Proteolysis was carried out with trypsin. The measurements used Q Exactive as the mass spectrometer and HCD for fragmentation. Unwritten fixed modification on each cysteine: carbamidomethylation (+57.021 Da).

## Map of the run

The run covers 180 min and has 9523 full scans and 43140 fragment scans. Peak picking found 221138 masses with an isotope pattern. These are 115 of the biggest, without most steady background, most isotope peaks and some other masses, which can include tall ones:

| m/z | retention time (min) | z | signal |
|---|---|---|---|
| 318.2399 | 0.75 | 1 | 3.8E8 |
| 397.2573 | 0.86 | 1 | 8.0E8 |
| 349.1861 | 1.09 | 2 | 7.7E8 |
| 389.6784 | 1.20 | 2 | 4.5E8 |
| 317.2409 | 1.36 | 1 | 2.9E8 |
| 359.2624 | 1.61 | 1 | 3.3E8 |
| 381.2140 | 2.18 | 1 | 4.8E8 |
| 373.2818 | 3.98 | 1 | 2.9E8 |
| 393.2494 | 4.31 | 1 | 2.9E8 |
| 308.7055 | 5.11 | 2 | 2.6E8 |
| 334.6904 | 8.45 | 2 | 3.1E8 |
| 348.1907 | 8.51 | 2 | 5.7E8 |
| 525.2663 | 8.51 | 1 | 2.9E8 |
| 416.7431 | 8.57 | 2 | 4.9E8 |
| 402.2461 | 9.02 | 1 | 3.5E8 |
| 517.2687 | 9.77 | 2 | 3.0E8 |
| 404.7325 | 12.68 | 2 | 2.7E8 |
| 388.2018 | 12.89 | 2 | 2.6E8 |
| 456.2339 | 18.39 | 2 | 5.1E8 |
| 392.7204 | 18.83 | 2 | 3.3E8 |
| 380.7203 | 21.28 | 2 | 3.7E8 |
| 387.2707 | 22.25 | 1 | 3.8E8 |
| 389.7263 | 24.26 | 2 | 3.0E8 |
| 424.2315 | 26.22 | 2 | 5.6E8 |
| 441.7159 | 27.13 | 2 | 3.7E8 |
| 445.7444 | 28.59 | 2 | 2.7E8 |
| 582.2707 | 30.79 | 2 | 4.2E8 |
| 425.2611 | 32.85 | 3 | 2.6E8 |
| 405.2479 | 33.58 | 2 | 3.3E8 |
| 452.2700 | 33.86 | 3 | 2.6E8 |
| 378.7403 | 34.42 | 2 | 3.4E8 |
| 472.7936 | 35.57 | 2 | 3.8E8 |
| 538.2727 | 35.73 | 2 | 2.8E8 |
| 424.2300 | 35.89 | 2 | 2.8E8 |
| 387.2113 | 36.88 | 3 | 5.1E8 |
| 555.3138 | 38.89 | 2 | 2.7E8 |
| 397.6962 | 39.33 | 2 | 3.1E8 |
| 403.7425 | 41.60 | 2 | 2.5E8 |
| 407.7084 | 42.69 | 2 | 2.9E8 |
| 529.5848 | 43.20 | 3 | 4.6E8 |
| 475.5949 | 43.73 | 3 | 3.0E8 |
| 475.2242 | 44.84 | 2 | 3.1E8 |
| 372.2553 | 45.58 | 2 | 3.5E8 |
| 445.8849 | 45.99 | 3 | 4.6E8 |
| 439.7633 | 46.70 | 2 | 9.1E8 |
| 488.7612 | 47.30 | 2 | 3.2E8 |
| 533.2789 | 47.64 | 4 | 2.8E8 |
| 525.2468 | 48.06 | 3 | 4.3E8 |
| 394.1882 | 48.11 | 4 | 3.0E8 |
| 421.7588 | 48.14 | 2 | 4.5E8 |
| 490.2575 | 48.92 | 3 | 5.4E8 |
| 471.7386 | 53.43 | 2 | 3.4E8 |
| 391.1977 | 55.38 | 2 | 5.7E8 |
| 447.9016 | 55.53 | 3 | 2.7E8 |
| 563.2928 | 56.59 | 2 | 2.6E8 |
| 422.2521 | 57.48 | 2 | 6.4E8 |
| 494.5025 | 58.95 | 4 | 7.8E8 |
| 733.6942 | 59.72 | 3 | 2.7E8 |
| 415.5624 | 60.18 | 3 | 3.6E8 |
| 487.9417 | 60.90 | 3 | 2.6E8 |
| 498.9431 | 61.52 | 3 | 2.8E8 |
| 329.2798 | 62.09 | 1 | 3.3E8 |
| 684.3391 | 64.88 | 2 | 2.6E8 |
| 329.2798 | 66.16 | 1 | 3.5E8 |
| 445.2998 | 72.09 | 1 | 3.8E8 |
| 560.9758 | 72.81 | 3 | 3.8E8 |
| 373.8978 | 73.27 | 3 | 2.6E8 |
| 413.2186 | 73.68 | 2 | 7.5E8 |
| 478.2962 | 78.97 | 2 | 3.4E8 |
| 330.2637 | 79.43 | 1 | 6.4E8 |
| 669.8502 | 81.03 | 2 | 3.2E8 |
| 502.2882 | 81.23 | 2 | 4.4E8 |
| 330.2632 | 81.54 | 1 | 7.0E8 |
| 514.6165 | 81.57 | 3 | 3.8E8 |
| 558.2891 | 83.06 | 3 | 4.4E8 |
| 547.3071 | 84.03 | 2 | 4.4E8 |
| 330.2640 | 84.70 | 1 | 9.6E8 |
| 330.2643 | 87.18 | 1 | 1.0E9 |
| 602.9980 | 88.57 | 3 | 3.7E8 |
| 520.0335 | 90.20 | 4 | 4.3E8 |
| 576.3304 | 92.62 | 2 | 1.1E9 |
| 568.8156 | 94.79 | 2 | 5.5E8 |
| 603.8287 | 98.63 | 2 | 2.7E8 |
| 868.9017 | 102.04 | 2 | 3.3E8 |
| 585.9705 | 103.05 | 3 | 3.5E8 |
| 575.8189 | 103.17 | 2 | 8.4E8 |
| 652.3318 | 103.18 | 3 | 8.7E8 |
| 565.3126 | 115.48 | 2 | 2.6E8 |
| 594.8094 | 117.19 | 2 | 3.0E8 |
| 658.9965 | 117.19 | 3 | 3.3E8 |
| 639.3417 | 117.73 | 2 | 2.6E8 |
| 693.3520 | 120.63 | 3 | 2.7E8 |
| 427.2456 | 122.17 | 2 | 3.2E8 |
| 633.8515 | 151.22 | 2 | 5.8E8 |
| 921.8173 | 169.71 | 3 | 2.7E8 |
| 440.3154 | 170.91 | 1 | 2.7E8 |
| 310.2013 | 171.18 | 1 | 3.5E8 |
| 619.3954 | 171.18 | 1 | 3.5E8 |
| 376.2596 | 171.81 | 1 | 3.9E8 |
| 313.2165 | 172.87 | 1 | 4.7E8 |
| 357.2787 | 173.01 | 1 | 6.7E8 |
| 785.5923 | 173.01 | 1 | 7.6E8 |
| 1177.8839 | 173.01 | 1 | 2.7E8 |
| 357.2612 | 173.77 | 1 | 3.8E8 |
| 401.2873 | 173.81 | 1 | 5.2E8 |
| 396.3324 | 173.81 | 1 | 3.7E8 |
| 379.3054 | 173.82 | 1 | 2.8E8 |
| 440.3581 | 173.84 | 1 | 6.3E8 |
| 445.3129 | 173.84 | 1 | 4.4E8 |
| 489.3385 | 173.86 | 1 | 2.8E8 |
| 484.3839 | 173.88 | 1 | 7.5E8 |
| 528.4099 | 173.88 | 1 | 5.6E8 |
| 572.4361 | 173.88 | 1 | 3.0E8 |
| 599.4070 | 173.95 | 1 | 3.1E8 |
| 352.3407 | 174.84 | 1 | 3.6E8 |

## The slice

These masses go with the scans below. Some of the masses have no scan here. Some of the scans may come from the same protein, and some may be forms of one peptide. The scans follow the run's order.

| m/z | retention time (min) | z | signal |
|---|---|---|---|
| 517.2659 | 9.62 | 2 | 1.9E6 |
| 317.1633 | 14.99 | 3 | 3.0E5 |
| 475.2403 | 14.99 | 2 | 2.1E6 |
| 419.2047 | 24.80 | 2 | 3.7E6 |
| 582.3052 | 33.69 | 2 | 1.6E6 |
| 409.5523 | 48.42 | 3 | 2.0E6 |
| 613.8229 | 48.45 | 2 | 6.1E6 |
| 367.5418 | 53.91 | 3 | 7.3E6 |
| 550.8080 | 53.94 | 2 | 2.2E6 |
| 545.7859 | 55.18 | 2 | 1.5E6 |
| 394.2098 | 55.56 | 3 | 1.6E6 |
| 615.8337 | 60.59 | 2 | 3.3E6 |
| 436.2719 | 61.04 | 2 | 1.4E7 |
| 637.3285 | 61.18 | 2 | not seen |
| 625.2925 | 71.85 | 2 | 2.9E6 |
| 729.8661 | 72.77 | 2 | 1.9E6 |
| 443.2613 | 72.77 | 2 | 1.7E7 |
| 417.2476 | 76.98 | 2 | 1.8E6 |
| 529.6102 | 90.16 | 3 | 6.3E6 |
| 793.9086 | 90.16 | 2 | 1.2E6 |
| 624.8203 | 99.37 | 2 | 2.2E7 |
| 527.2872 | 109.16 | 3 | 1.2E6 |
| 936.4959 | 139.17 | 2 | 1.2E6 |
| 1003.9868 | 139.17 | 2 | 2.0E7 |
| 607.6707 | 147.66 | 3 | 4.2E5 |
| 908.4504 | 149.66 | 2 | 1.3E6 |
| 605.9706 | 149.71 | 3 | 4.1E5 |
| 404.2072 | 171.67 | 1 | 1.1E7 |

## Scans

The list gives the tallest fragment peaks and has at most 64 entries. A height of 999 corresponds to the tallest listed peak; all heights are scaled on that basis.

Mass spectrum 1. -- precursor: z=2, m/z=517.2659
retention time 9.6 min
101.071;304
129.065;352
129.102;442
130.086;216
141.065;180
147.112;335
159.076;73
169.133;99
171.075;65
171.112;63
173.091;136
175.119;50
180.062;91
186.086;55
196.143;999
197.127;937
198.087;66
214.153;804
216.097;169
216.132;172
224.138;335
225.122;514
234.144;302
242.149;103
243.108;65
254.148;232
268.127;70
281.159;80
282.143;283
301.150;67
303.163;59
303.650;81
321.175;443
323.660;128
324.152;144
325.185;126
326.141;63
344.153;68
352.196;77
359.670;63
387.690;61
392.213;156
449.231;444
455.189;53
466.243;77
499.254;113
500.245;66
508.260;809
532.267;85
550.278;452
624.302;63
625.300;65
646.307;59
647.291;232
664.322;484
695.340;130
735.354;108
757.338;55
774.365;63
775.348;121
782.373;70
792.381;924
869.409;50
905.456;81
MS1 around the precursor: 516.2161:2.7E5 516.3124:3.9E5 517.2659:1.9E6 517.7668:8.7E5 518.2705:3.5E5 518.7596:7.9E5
Suggested sequence: QLGANTGASSK
Conf.: 0.99
Peak identities:
y1: 147.112
y2: 234.144
y3: 321.175
y4: 392.213
y5: 449.231
y5(2+): 225.122
y6: 550.278
y7: 664.322
y8: 735.354
y9: 792.381
y10: 905.456
b2: 242.149
y1-18: 129.102
y1-17: 130.086
y2-18: 216.132
y3-18: 303.163
y6-18: 532.267
y7-18: 646.307
y7-17: 647.291
y7-18(2+): 323.660
y7-17(2+): 324.152
y8-17(2+): 359.670
y9-18: 774.365
y9-17: 775.348
y9-18(2+): 387.690
b2-18: 224.138
b3-18: 281.159
b3-17: 282.143
b4-18: 352.196
b5-18: 466.243
b7-18: 624.302
b8-18: 695.340
b9-18: 782.373
b10-18: 869.409
a1: 101.071
a2: 214.153
precursor-18(2+): 508.260
internal GA: 129.065
internal TG-18: 141.065
internal TG: 159.076
internal LG: 171.112
internal AN: 186.086
internal NT-18: 198.087
internal NT: 216.097
internal GAN: 243.108
internal GANT: 344.153

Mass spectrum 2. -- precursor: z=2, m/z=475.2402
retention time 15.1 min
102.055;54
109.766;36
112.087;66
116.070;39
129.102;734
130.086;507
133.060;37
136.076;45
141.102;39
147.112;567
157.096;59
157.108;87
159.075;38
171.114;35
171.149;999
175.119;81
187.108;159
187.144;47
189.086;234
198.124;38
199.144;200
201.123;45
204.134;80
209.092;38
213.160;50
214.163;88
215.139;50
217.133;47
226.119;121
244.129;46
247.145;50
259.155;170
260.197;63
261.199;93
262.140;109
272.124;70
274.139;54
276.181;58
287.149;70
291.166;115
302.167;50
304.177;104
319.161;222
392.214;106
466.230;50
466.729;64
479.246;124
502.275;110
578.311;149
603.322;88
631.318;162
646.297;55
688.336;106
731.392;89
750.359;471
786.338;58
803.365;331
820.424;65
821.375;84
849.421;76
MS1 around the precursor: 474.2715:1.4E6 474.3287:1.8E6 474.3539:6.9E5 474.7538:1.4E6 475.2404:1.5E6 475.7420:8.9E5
Suggested sequence: RFPTEGDK
Conf.: 0.99
Peak identities:
y1: 147.112
y2: 262.140
y3: 319.161
y6: 646.297
b2: 304.177
b4: 502.275
b5: 631.318
b6: 688.336
b7: 803.365
y1-18: 129.102
y1-17: 130.086
y2-18: 244.129
b2-17: 287.149
b7-17: 786.338
a2: 276.181
a5: 603.322
precursor-18(2+): 466.230
precursor-17(2+): 466.729
E immonium: 102.055
R-17 immonium: 112.087

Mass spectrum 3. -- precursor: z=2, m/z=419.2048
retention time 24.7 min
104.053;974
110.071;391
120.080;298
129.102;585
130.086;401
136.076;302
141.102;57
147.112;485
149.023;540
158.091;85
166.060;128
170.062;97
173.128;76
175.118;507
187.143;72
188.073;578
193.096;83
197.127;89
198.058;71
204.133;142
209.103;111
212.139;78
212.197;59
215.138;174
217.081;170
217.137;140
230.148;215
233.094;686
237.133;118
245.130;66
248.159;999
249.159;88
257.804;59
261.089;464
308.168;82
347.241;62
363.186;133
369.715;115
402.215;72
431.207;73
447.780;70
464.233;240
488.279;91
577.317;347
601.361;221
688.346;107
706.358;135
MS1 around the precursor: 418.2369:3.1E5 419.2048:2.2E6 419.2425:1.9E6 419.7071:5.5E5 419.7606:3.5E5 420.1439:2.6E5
Suggested sequence: MELTDTK
Conf.: 0.99
Peak identities:
y1: 147.112
y2: 248.159
y3: 363.186
y4: 464.233
y5: 577.317
y6: 706.358
b2: 261.089
y1-18: 129.102
y1-17: 130.086
y2-18: 230.148
y6-18: 688.346
a2: 233.094
internal LT-28: 187.143
internal LT-18: 197.127
internal LT: 215.138
internal TD: 217.081
M immonium: 104.053

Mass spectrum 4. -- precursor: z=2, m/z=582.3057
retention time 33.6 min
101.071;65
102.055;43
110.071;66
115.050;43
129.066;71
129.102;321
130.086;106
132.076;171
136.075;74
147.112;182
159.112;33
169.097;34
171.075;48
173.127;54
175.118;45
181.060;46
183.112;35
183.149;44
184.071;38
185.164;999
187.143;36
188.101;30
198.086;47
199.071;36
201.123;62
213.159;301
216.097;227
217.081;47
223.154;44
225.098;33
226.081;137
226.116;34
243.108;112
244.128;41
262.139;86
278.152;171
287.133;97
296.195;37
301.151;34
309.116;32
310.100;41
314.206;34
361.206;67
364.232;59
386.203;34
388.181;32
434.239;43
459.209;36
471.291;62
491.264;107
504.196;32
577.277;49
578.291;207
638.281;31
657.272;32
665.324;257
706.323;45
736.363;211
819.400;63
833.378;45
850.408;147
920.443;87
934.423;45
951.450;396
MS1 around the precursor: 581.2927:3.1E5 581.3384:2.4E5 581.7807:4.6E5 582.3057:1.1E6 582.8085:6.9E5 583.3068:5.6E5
Suggested sequence: LVTNASSGGVMK
Conf.: 0.99
Peak identities:
y1: 147.112
y2: 278.152
y4: 434.239
y5: 491.264
y6: 578.291
y7: 665.324
y8: 736.363
y9: 850.408
y10: 951.450
b2: 213.159
b3: 314.206
y1-18: 129.102
y1-17: 130.086
y9-17: 833.378
y10-17: 934.423
b3-18: 296.195
a2: 185.164
internal GG: 115.050
internal VT-28: 173.127
internal VT-18: 183.112
internal TN-28: 188.101
internal TN-18: 198.086
internal VT: 201.123
internal TN: 216.097
internal TNA: 287.133
internal SGGV: 301.151
internal VTNA: 386.203

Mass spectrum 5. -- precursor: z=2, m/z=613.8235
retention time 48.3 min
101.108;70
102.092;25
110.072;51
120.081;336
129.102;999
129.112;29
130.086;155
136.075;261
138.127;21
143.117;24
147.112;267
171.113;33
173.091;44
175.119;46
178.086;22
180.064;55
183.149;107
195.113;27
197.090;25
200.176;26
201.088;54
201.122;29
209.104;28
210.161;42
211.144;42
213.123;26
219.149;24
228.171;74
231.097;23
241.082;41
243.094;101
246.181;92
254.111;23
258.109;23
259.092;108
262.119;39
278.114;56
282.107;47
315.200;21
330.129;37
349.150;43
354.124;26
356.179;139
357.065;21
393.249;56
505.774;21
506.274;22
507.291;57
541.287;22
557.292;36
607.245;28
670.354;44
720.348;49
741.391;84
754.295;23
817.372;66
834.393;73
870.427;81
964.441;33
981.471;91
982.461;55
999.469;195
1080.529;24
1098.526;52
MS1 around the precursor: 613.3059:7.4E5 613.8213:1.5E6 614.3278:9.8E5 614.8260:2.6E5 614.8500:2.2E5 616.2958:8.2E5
Suggested sequence: KVEEAYNFVK
Conf.: 0.99
Peak identities:
y1: 147.112
y2: 246.181
y3: 393.249
y4: 507.291
y5: 670.354
y6: 741.391
y7: 870.427
y8: 999.469
y9: 1098.526
b2: 228.171
b5: 557.292
b6: 720.348
b7: 834.393
b8: 981.471
b9: 1080.529
y1-18: 129.102
y1-17: 130.086
y8-17: 982.461
b2-18: 210.161
b2-17: 211.144
b7-17: 817.372
b8-17: 964.441
a1: 101.108
a2: 200.176
internal EA-28: 173.091
internal EA: 201.088
internal EE-28: 231.097
internal EE-18: 241.082
internal EE: 259.092
internal NF: 262.119
internal YN: 278.114
internal EEA: 330.129
internal AYN: 349.150
F immonium: 120.081
Y immonium: 136.075

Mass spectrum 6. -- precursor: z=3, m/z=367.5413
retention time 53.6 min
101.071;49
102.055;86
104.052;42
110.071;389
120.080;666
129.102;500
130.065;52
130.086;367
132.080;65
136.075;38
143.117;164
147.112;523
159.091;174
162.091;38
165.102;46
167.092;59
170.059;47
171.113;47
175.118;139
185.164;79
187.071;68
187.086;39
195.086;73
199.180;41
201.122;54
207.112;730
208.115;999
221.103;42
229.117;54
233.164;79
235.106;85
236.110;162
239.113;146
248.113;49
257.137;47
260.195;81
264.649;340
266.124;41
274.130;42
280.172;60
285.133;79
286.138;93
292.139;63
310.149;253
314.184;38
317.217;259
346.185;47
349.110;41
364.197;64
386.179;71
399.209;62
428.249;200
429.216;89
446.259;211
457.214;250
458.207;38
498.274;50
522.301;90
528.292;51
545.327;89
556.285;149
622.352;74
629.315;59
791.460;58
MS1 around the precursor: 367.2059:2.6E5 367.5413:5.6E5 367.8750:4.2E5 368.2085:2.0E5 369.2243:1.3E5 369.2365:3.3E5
Suggested sequence: ATHFVVEGLK
Conf.: 0.99
Peak identities:
y1: 147.112
y2: 260.195
y3: 317.217
y4: 446.259
y5: 545.327
y7: 791.460
b3: 310.149
b4: 457.214
b5: 556.285
y1-18: 129.102
y1-17: 130.086
y4-18: 428.249
y6-17(2+): 314.184
b3-18: 292.139
a5: 528.292
internal VEG: 286.138
internal THF: 386.179
E immonium: 102.055
H immonium: 110.071
F immonium: 120.080

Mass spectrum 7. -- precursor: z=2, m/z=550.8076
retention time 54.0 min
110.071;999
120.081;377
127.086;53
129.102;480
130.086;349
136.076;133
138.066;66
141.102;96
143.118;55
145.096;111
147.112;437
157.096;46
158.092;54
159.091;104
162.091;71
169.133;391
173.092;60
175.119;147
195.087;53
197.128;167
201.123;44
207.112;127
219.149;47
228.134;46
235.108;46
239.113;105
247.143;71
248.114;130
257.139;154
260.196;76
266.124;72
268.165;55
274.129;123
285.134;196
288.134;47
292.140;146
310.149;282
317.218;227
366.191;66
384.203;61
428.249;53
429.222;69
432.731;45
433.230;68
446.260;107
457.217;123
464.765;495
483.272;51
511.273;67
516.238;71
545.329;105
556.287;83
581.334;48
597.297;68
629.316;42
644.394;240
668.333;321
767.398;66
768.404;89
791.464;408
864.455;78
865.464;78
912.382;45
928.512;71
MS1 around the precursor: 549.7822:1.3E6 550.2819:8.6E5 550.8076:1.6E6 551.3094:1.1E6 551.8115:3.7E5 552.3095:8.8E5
The same neutral mass as scan 6, at another charge and at about the same time. Recurring here: scan 6's b4, b5, y1, y2, y3, y4, y5 and y7.
Suggested sequence: ATHFVVEGLK
Conf.: 0.99
Peak identities:
y1: 147.112
y2: 260.196
y3: 317.218
y4: 446.260
y5: 545.329
y6: 644.394
y7: 791.464
y8(2+): 464.765
b2: 173.092
b3: 310.149
b4: 457.217
b5: 556.287
y1-18: 129.102
y1-17: 130.086
y4-18: 428.249
b3-18: 292.140
a2: 145.096
a4: 429.222
internal FV-28: 219.149
internal TH: 239.113
internal FV: 247.143
internal HF-28: 257.139
internal HF: 285.134
internal HFV: 384.203
internal HFVV: 483.272
H immonium: 110.071
F immonium: 120.081

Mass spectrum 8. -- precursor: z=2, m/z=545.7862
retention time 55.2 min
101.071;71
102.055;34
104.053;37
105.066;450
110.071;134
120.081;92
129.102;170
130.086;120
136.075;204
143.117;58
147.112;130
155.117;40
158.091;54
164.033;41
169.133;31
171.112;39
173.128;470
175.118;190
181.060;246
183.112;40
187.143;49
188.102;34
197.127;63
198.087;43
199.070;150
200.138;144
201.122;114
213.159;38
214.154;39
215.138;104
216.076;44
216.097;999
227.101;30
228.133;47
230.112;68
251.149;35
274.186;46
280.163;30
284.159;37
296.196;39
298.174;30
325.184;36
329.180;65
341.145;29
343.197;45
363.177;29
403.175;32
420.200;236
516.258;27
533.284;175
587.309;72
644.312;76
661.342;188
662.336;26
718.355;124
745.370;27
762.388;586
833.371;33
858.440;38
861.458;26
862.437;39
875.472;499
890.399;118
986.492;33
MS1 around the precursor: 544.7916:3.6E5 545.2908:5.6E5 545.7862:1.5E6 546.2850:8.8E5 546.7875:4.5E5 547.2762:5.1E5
Suggested sequence: SQITQLGGMR
Conf.: 0.99
Peak identities:
y1: 175.118
y3: 363.177
y4: 420.200
y5: 533.284
y6: 661.342
y7: 762.388
y8: 875.472
b2: 216.097
b3: 329.180
y1-17: 158.091
y4-17: 403.175
y5-17: 516.258
y6-17: 644.312
y8-17: 858.440
b2-18: 198.087
b2-17: 199.070
a2: 188.102
internal LG-28: 143.117
internal LG: 171.112
internal IT-28: 187.143
internal IT-18: 197.127
internal IT: 215.138
internal LGG: 228.133
internal TQ: 230.112
internal QIT-18: 325.184
internal QIT: 343.197
Q immonium: 101.071
M immonium: 104.053

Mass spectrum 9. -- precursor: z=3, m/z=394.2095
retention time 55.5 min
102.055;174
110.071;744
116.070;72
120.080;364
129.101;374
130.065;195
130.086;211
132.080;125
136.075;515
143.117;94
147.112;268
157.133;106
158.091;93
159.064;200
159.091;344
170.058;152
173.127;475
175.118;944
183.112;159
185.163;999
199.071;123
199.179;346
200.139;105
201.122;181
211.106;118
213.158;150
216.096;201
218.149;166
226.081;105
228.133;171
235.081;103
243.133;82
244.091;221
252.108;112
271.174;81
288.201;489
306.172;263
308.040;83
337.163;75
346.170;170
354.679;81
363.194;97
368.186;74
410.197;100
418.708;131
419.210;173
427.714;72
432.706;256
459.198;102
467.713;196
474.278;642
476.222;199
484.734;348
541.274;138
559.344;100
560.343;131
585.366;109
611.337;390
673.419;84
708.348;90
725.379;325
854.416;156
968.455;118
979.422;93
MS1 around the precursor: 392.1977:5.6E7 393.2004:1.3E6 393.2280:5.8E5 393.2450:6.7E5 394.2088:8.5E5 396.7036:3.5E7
Suggested sequence: VLNENHWLR
Conf.: 0.99
Peak identities:
y1: 175.118
y2: 288.201
y3: 474.278
y4: 611.337
y4(2+): 306.172
y5: 725.379
y5(2+): 363.194
y6: 854.416
y6(2+): 427.714
y7: 968.455
y7(2+): 484.734
y8(2+): 541.274
b2: 213.158
y1-17: 158.091
y2-17: 271.174
y5-17: 708.348
y5-17(2+): 354.679
y6-18(2+): 418.708
y7-17(2+): 476.222
a2: 185.163
internal LN-28: 200.139
internal NE-28: 216.096
internal NE-18: 226.081
internal LN: 228.133
internal NE: 244.091
internal NH: 252.108
E immonium: 102.055
H immonium: 110.071
W immonium: 159.091

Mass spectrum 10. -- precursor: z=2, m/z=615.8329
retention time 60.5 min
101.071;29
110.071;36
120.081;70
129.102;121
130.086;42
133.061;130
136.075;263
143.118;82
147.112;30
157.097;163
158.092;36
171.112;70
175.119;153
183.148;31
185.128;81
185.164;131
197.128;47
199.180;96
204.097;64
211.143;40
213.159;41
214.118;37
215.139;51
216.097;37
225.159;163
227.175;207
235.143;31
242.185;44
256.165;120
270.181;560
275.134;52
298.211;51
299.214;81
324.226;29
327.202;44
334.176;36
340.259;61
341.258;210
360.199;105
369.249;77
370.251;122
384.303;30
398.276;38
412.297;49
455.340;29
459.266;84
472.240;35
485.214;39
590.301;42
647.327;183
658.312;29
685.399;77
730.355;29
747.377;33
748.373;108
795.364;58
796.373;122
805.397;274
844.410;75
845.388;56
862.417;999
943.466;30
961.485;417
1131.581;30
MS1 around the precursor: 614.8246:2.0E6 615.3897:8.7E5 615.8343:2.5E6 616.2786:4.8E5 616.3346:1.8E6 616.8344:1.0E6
Suggested sequence: VGIVGGTGMVGQR
Conf.: 0.99
Peak identities:
y1: 175.119
y3: 360.199
y4: 459.266
y5: 590.301
y6: 647.327
y7: 748.373
y8: 805.397
y9: 862.417
y10: 961.485
y12: 1131.581
b2: 157.097
b3: 270.181
b4: 369.249
y1-17: 158.092
y9-18: 844.410
y9-17: 845.388
y10-18: 943.466
y10-18(2+): 472.240
a2: 129.102
a3: 242.185
internal GI-28: 143.118
internal GI: 171.112
internal IV-28: 185.164
internal IV: 213.159
internal VGG: 214.118
internal GGT: 216.097
internal GIVG: 327.202
Q immonium: 101.071

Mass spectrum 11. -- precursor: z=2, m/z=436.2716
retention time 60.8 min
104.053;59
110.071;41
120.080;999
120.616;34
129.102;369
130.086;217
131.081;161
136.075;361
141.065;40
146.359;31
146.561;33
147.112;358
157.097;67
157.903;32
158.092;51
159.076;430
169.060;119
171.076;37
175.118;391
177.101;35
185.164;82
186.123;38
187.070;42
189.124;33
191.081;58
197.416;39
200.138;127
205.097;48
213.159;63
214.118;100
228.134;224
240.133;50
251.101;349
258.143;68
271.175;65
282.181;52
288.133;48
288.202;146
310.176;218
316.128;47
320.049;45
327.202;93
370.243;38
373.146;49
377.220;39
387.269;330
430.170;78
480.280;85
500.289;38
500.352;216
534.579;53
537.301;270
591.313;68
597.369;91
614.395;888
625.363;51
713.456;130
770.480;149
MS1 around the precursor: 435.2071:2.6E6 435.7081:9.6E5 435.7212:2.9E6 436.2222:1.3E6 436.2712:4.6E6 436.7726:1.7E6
Suggested sequence: TGVNIVLR
Conf.: 0.99
Peak identities:
y1: 175.118
y2: 288.202
y3: 387.269
y4: 500.352
y5: 614.395
y6: 713.456
y7: 770.480
b2: 159.076
b3: 258.143
y1-17: 158.092
y2-17: 271.175
y3-17: 370.243
y5-17: 597.369
b2-18: 141.065
b3-18: 240.133
a2: 131.081
internal VNI: 327.202

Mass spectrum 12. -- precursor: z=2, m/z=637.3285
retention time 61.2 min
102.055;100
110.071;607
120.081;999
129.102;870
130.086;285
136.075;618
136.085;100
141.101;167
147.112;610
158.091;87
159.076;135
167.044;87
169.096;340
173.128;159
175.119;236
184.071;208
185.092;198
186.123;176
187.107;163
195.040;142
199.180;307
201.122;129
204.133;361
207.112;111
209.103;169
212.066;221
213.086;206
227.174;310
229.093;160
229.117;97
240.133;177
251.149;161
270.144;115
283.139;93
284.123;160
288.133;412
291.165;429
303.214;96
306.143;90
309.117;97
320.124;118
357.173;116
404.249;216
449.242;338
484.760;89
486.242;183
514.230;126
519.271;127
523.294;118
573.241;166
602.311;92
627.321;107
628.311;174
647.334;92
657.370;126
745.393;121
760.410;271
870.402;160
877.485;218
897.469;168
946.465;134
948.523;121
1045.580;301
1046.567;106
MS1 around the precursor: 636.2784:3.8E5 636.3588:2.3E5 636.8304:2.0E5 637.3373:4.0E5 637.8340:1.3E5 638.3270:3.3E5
Suggested sequence: ASFAHIQDLSGK
Conf.: 0.99
Peak identities:
y1: 147.112
y2: 204.133
y3: 291.165
y4: 404.249
y5: 519.271
y6: 647.334
y7: 760.410
y8: 897.469
y8(2+): 449.242
y9(2+): 484.760
b2: 159.076
b3: 306.143
b6: 627.321
b8: 870.402
y1-18: 129.102
y1-17: 130.086
y2-18: 186.123
y2-17: 187.107
b3-18: 288.133
internal LS-28: 173.128
internal LS: 201.122
internal AH: 209.103
internal DL: 229.117
internal HI: 251.149
internal IQD: 357.173
H immonium: 110.071
F immonium: 120.081

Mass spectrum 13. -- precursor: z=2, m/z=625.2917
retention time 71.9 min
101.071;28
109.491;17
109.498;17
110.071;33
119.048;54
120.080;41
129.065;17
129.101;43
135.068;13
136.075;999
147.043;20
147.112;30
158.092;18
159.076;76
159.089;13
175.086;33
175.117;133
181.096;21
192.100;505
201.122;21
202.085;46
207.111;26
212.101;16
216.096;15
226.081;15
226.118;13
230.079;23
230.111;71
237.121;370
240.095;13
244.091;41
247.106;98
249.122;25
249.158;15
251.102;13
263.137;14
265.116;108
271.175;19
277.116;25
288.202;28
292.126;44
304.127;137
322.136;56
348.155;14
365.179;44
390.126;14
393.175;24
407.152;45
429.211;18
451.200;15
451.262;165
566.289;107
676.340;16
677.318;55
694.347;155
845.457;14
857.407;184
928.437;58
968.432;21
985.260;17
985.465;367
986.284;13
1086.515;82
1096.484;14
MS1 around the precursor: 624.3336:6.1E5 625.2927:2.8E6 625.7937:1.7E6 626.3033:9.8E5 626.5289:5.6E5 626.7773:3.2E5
Suggested sequence: YTGAYQDYLR
Conf.: 0.99
Peak identities:
y1: 175.117
y2: 288.202
y3: 451.262
y4: 566.289
y5: 694.347
y6: 857.407
y6(2+): 429.211
y7: 928.437
y8: 985.465
y9: 1086.515
b2: 265.116
b3: 322.136
b4: 393.175
y1-17: 158.092
y2-17: 271.175
y5-18: 676.340
y5-17: 677.318
y8-17: 968.432
b2-18: 247.106
b3-18: 304.127
a2: 237.121
a4: 365.179
internal GA: 129.065
internal TG: 159.076
internal TGA-18: 212.101
internal QD-28: 216.096
internal TGA: 230.111
internal QD: 244.091
internal YQ: 292.126
internal YQD: 407.152
Q immonium: 101.071
Y immonium: 136.075

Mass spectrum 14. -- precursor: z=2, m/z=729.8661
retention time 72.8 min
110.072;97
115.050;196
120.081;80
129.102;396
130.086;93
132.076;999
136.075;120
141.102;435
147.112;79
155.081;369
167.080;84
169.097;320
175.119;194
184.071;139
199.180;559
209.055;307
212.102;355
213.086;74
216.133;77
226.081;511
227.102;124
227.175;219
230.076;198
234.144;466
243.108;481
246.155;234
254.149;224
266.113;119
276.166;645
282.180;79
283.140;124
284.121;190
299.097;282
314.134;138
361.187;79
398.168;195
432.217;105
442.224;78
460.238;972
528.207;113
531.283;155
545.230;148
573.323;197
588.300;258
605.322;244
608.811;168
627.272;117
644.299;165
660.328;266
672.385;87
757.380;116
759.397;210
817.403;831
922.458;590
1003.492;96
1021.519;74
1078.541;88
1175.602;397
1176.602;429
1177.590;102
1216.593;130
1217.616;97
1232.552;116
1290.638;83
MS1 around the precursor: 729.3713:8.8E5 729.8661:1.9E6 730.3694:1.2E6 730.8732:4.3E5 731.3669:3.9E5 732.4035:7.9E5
Suggested sequence: APN(deam)PGVYVEVGEAR
Conf.: 0.85
Other possibilities: APNPGVYVEVGEAR as its M+1 isotope (confidence 0.15)
Peak identities under the best match:
y1: 175.119
y2: 246.155
y4: 432.217
y5: 531.283
y6: 660.328
y7: 759.397
y8: 922.458
y9: 1021.519
y10: 1078.541
y11: 1175.602
y11(2+): 588.300
y12: 1290.638
b2: 169.097
b3: 284.121
b3-18: 266.113
a2: 141.102
internal PGV: 254.149
Y immonium: 136.075
y11 isotope: 1176.602

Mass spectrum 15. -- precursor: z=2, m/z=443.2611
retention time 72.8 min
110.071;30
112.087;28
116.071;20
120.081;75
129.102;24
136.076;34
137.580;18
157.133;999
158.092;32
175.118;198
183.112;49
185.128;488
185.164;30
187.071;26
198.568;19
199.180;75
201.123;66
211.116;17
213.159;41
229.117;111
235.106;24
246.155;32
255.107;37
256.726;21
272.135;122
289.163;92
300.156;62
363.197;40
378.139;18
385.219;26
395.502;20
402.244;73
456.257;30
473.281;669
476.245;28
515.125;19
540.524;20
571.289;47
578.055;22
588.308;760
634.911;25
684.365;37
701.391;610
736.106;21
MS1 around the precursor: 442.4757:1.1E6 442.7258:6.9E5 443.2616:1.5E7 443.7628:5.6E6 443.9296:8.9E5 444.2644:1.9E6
Suggested sequence: ALIDALNR
Conf.: 0.99
Peak identities:
y1: 175.118
y2: 289.163
y3: 402.244
y4: 473.281
y5: 588.308
y6: 701.391
b2: 185.128
y1-17: 158.092
y2-17: 272.135
y3-17: 385.219
y4-17: 456.257
y6-17: 684.365
a2: 157.133
internal DA: 187.071
internal ID-28: 201.123
internal ID: 229.117
internal IDA: 300.156
R-17 immonium: 112.087

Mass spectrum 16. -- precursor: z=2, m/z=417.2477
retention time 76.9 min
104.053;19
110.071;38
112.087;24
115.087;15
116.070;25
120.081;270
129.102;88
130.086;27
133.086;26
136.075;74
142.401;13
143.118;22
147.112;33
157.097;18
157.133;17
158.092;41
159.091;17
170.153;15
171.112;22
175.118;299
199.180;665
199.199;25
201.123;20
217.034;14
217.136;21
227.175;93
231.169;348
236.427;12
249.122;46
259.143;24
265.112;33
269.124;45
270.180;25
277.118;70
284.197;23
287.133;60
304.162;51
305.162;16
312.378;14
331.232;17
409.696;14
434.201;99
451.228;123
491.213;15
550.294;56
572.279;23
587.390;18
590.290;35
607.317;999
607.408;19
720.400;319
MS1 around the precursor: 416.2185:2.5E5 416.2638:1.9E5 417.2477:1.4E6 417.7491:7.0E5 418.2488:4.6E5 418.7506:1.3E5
Suggested sequence: ILGVFER
Conf.: 0.99
Peak identities:
y1: 175.118
y2: 304.162
y3: 451.228
y4: 550.294
y5: 607.317
y6: 720.400
b2: 227.175
b3: 284.197
y1-17: 158.092
y2-17: 287.133
y3-17: 434.201
y5-17: 590.290
a2: 199.180
internal GV-28: 129.102
internal LG-28: 143.118
internal GV: 157.097
internal LG: 171.112
internal FE-28: 249.122
internal LGV: 270.180
internal FE: 277.118
R-17 immonium: 112.087
F immonium: 120.081

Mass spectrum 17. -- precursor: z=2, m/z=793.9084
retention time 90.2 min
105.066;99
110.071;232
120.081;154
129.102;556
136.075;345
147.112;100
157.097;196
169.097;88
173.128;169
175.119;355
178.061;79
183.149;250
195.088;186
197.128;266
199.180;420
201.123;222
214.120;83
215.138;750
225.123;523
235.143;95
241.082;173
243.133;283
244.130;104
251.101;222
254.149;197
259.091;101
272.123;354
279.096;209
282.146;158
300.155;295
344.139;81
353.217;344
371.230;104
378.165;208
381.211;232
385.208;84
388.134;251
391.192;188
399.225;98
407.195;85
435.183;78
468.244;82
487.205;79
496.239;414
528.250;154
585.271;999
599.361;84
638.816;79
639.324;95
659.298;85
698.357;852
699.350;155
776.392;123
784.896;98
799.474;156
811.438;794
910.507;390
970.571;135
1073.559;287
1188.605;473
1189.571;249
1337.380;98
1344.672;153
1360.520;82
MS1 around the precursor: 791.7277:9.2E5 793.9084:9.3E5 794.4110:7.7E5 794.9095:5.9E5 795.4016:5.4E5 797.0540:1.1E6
Suggested sequence: ELGVDYVIIGHSER
Conf.: 0.99
Peak identities:
y1: 175.119
y3: 391.192
y4: 528.250
y5: 585.271
y6: 698.357
y7: 811.438
y8: 910.507
y9: 1073.559
y10: 1188.605
y12: 1344.672
b2: 243.133
b3: 300.155
b4: 399.225
b2-18: 225.123
b3-18: 282.146
b4-18: 381.211
b5-18: 496.239
b6-18: 659.298
a2: 215.138
a4: 371.230
precursor-18(2+): 784.896
internal GV-28: 129.102
internal GV: 157.097
internal GH: 195.088
internal DY-28: 251.101
internal GVD: 272.123
internal DY: 279.096
internal VDY: 378.165
internal LGVD: 385.208
internal GVDY: 435.183
H immonium: 110.071
Y immonium: 136.075

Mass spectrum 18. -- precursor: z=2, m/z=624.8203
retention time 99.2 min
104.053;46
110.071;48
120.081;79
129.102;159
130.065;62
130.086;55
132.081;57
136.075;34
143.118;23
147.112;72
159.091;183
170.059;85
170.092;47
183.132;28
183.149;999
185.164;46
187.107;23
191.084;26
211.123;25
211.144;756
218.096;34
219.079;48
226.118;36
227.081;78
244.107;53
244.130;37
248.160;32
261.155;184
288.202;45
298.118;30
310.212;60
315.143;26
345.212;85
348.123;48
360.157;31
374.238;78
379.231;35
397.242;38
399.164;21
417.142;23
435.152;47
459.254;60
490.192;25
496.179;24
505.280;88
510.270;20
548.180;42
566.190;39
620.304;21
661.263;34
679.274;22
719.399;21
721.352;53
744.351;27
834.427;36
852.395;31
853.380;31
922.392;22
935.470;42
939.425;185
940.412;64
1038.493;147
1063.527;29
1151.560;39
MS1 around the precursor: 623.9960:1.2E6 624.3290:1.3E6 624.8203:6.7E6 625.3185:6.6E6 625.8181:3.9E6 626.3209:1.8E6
Suggested sequence: PLVSMTDMLNK
Conf.: 0.99
Peak identities:
y1: 147.112
y2: 261.155
y3: 374.238
y4: 505.280
y5: 620.304
y6: 721.352
y7: 852.395
y8: 939.425
y9: 1038.493
b2: 211.144
b3: 310.212
b4: 397.242
b7: 744.351
y1-18: 129.102
y1-17: 130.086
y2-17: 244.130
y8-17: 922.392
b4-18: 379.231
b5-18: 510.270
a2: 183.149
internal VS: 187.107
internal SM-28: 191.084
internal SM: 219.079
internal MTD: 348.123
internal DML: 360.157
internal SMTD: 435.152
M immonium: 104.053
Looks chimeric with: WGATDFINPTK (2+, m/z 625.32): b2 244.107, y2 248.160, b3 315.143, y3 345.212, y4 459.254, y7 834.427

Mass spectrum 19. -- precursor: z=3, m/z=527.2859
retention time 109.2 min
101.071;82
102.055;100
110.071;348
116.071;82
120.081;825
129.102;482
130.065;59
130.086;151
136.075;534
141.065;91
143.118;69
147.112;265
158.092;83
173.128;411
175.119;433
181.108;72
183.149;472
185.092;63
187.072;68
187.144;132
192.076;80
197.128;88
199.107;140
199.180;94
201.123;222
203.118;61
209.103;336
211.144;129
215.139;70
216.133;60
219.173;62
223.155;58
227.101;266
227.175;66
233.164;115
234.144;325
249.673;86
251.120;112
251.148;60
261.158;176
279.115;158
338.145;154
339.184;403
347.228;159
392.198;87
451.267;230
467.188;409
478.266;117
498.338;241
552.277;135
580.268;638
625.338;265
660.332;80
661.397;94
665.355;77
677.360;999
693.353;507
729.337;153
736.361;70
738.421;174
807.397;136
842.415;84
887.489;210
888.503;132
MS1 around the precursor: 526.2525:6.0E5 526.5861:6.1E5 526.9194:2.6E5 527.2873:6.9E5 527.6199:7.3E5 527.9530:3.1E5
Suggested sequence: AHEEIIPLPELYR
Conf.: 0.99
Peak identities:
y1: 175.119
y3: 451.267
y5: 677.360
y5(2+): 339.184
y7: 887.489
b2: 209.103
b3: 338.145
b4: 467.188
b5: 580.268
b6: 693.353
y1-17: 158.092
y5-17: 660.332
a2: 181.108
a5: 552.277
a6: 665.355
internal IP-28: 183.149
internal PE-28: 199.107
internal II-28: 199.180
internal IP: 211.144
internal PE: 227.101
internal II: 227.175
E immonium: 102.055
H immonium: 110.071
Y immonium: 136.075

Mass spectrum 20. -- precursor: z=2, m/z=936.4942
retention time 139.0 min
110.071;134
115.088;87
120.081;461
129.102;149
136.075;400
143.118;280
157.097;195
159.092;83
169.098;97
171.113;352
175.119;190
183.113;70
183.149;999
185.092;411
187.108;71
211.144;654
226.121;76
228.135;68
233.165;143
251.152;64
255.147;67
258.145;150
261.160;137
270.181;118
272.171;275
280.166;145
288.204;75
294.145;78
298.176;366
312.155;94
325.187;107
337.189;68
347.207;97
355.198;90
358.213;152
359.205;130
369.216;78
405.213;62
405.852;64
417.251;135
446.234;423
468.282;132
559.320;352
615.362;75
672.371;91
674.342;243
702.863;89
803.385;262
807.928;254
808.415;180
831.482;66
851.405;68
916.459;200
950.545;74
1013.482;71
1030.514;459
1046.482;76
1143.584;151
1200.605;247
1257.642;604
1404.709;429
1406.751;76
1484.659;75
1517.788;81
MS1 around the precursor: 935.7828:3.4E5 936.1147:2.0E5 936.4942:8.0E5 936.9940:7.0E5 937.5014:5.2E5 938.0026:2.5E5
Suggested sequence: no reliable match

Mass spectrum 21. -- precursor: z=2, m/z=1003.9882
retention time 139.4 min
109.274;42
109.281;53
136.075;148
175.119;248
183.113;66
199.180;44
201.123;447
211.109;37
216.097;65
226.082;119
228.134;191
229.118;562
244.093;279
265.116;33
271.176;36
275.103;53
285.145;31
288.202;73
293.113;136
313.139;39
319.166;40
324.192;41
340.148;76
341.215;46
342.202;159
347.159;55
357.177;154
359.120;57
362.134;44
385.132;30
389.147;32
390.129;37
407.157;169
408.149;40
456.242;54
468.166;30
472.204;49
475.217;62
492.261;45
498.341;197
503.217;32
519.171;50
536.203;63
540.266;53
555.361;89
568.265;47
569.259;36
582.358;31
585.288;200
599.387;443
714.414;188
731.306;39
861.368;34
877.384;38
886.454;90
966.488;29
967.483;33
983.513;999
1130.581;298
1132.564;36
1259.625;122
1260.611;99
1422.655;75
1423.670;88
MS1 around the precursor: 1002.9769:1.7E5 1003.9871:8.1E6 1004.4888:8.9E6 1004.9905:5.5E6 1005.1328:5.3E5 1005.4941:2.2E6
Suggested sequence: DLLNEYEFPGDDTPIIR
Conf.: 0.99
Peak identities:
y1: 175.119
y2: 288.202
y4: 498.341
y5: 599.387
y6: 714.414
y8: 886.454
y9: 983.513
y9(2+): 492.261
y10: 1130.581
y11: 1259.625
b2: 229.118
b3: 342.202
b4: 456.242
b5: 585.288
b7: 877.384
y2-17: 271.176
y5-17: 582.358
y9-17: 966.488
b2-18: 211.109
b3-18: 324.192
b5-17: 568.265
a2: 201.123
internal NE-28: 216.097
internal NE-18: 226.082
internal LN: 228.134
internal NE: 244.093
internal EY-28: 265.116
internal EY-18: 275.103
internal EY: 293.113
internal LLN: 341.215
internal LNE: 357.177
internal PGDD: 385.132
internal NEY-18: 389.147
internal NEY: 407.157
Y immonium: 136.075
y9-17 isotope: 967.483

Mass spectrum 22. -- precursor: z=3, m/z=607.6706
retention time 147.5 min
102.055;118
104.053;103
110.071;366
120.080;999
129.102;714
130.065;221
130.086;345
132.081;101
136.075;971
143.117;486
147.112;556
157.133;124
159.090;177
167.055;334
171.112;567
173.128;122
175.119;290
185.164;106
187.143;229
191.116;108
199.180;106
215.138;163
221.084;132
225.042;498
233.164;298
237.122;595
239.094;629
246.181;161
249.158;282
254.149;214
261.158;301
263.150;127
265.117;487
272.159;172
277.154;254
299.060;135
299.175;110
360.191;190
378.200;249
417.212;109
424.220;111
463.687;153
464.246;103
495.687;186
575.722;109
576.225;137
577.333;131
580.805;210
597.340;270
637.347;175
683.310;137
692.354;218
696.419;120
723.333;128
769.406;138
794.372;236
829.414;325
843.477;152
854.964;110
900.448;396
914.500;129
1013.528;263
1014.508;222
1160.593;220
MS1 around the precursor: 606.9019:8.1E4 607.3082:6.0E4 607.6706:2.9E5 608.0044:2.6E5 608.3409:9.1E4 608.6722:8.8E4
Suggested sequence: LGLTYLFIAHDLSMVK
Conf.: 0.99
Peak identities:
y1: 147.112
y2: 246.181
y4: 464.246
y5: 577.333
y6: 692.354
y7: 829.414
y8: 900.448
y9: 1013.528
y10: 1160.593
y10(2+): 580.805
y11(2+): 637.347
y13(2+): 769.406
b2: 171.112
y1-18: 129.102
y1-17: 130.086
y3-17: 360.191
a2: 143.117
internal LT-28: 187.143
internal LT: 215.138
internal LF-28: 233.164
internal TY-28: 237.122
internal YL-28: 249.158
internal GLT-18: 254.149
internal LF: 261.158
internal TY: 265.117
internal GLT: 272.159
internal YL: 277.154
internal LTY: 378.200
internal YLF: 424.220
M immonium: 104.053
H immonium: 110.071
F immonium: 120.080
Y immonium: 136.075

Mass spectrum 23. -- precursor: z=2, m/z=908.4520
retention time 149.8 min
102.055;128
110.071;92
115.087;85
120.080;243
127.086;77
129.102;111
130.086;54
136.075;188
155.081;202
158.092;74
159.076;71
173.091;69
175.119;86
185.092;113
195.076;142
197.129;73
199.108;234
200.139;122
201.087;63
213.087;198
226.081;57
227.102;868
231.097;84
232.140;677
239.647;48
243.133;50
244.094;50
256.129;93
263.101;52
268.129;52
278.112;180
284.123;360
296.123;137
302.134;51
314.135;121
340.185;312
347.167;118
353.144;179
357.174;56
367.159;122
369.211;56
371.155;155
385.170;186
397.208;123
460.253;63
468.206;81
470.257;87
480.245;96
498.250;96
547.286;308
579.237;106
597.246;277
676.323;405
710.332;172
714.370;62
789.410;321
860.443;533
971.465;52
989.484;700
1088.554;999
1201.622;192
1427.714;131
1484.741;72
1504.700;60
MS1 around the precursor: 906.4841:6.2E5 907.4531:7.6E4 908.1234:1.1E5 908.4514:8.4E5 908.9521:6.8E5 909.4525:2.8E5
Suggested sequence: ETTGPEIVEAIESLDGR
Conf.: 0.99
Peak identities:
y1: 175.119
y2: 232.140
y3: 347.167
y4: 460.253
y5: 547.286
y6: 676.323
y7: 789.410
y8: 860.443
y9: 989.484
y10: 1088.554
y11: 1201.622
y13: 1427.714
y13(2+): 714.370
y14: 1484.741
b2: 231.097
y1-17: 158.092
y9-18: 971.465
b2-18: 213.087
b3-18: 314.135
b4-18: 371.155
b5-18: 468.206
b6-18: 597.246
b7-18: 710.332
a1: 102.055
internal GP-28: 127.086
internal GP: 155.081
internal TG: 159.076
internal EA-28: 173.091
internal PE-28: 199.108
internal EA: 201.087
internal PE: 227.102
internal EI: 243.133
internal TGP: 256.129
internal GPE: 284.123
internal PEI: 340.185
internal TTGP: 357.174
internal TGPE: 385.170
internal GPEI: 397.208

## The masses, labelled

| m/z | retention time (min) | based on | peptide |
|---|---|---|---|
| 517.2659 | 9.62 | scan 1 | QLGANTGASSK |
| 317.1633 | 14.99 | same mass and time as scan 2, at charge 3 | RFPTEGDK |
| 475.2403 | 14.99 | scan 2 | RFPTEGDK |
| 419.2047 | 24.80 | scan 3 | MELTDTK |
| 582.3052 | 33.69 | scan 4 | LVTNASSGGVMK |
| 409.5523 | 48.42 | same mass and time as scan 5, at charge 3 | KVEEAYNFVK |
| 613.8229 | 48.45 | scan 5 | KVEEAYNFVK |
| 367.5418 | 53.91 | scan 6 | ATHFVVEGLK |
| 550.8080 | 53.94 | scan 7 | ATHFVVEGLK |
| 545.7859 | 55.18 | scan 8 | SQITQLGGMR |
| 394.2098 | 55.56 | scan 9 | VLNENHWLR |
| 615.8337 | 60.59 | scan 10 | VGIVGGTGMVGQR |
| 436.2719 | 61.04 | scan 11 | TGVNIVLR |
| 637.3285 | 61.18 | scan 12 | ASFAHIQDLSGK |
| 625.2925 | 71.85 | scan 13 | YTGAYQDYLR |
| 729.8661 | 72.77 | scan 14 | APN(deam)PGVYVEVGEAR |
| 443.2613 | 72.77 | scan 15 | ALIDALNR |
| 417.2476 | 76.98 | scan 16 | ILGVFER |
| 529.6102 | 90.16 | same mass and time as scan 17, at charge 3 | ELGVDYVIIGHSER |
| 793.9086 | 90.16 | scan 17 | ELGVDYVIIGHSER |
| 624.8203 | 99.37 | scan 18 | PLVSMTDMLNK |
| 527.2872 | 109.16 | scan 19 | AHEEIIPLPELYR |
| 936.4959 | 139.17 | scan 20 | unknown |
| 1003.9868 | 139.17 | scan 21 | DLLNEYEFPGDDTPIIR |
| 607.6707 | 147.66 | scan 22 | LGLTYLFIAHDLSMVK |
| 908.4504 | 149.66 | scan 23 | ETTGPEIVEAIESLDGR |
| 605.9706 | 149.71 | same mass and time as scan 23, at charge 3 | ETTGPEIVEAIESLDGR |
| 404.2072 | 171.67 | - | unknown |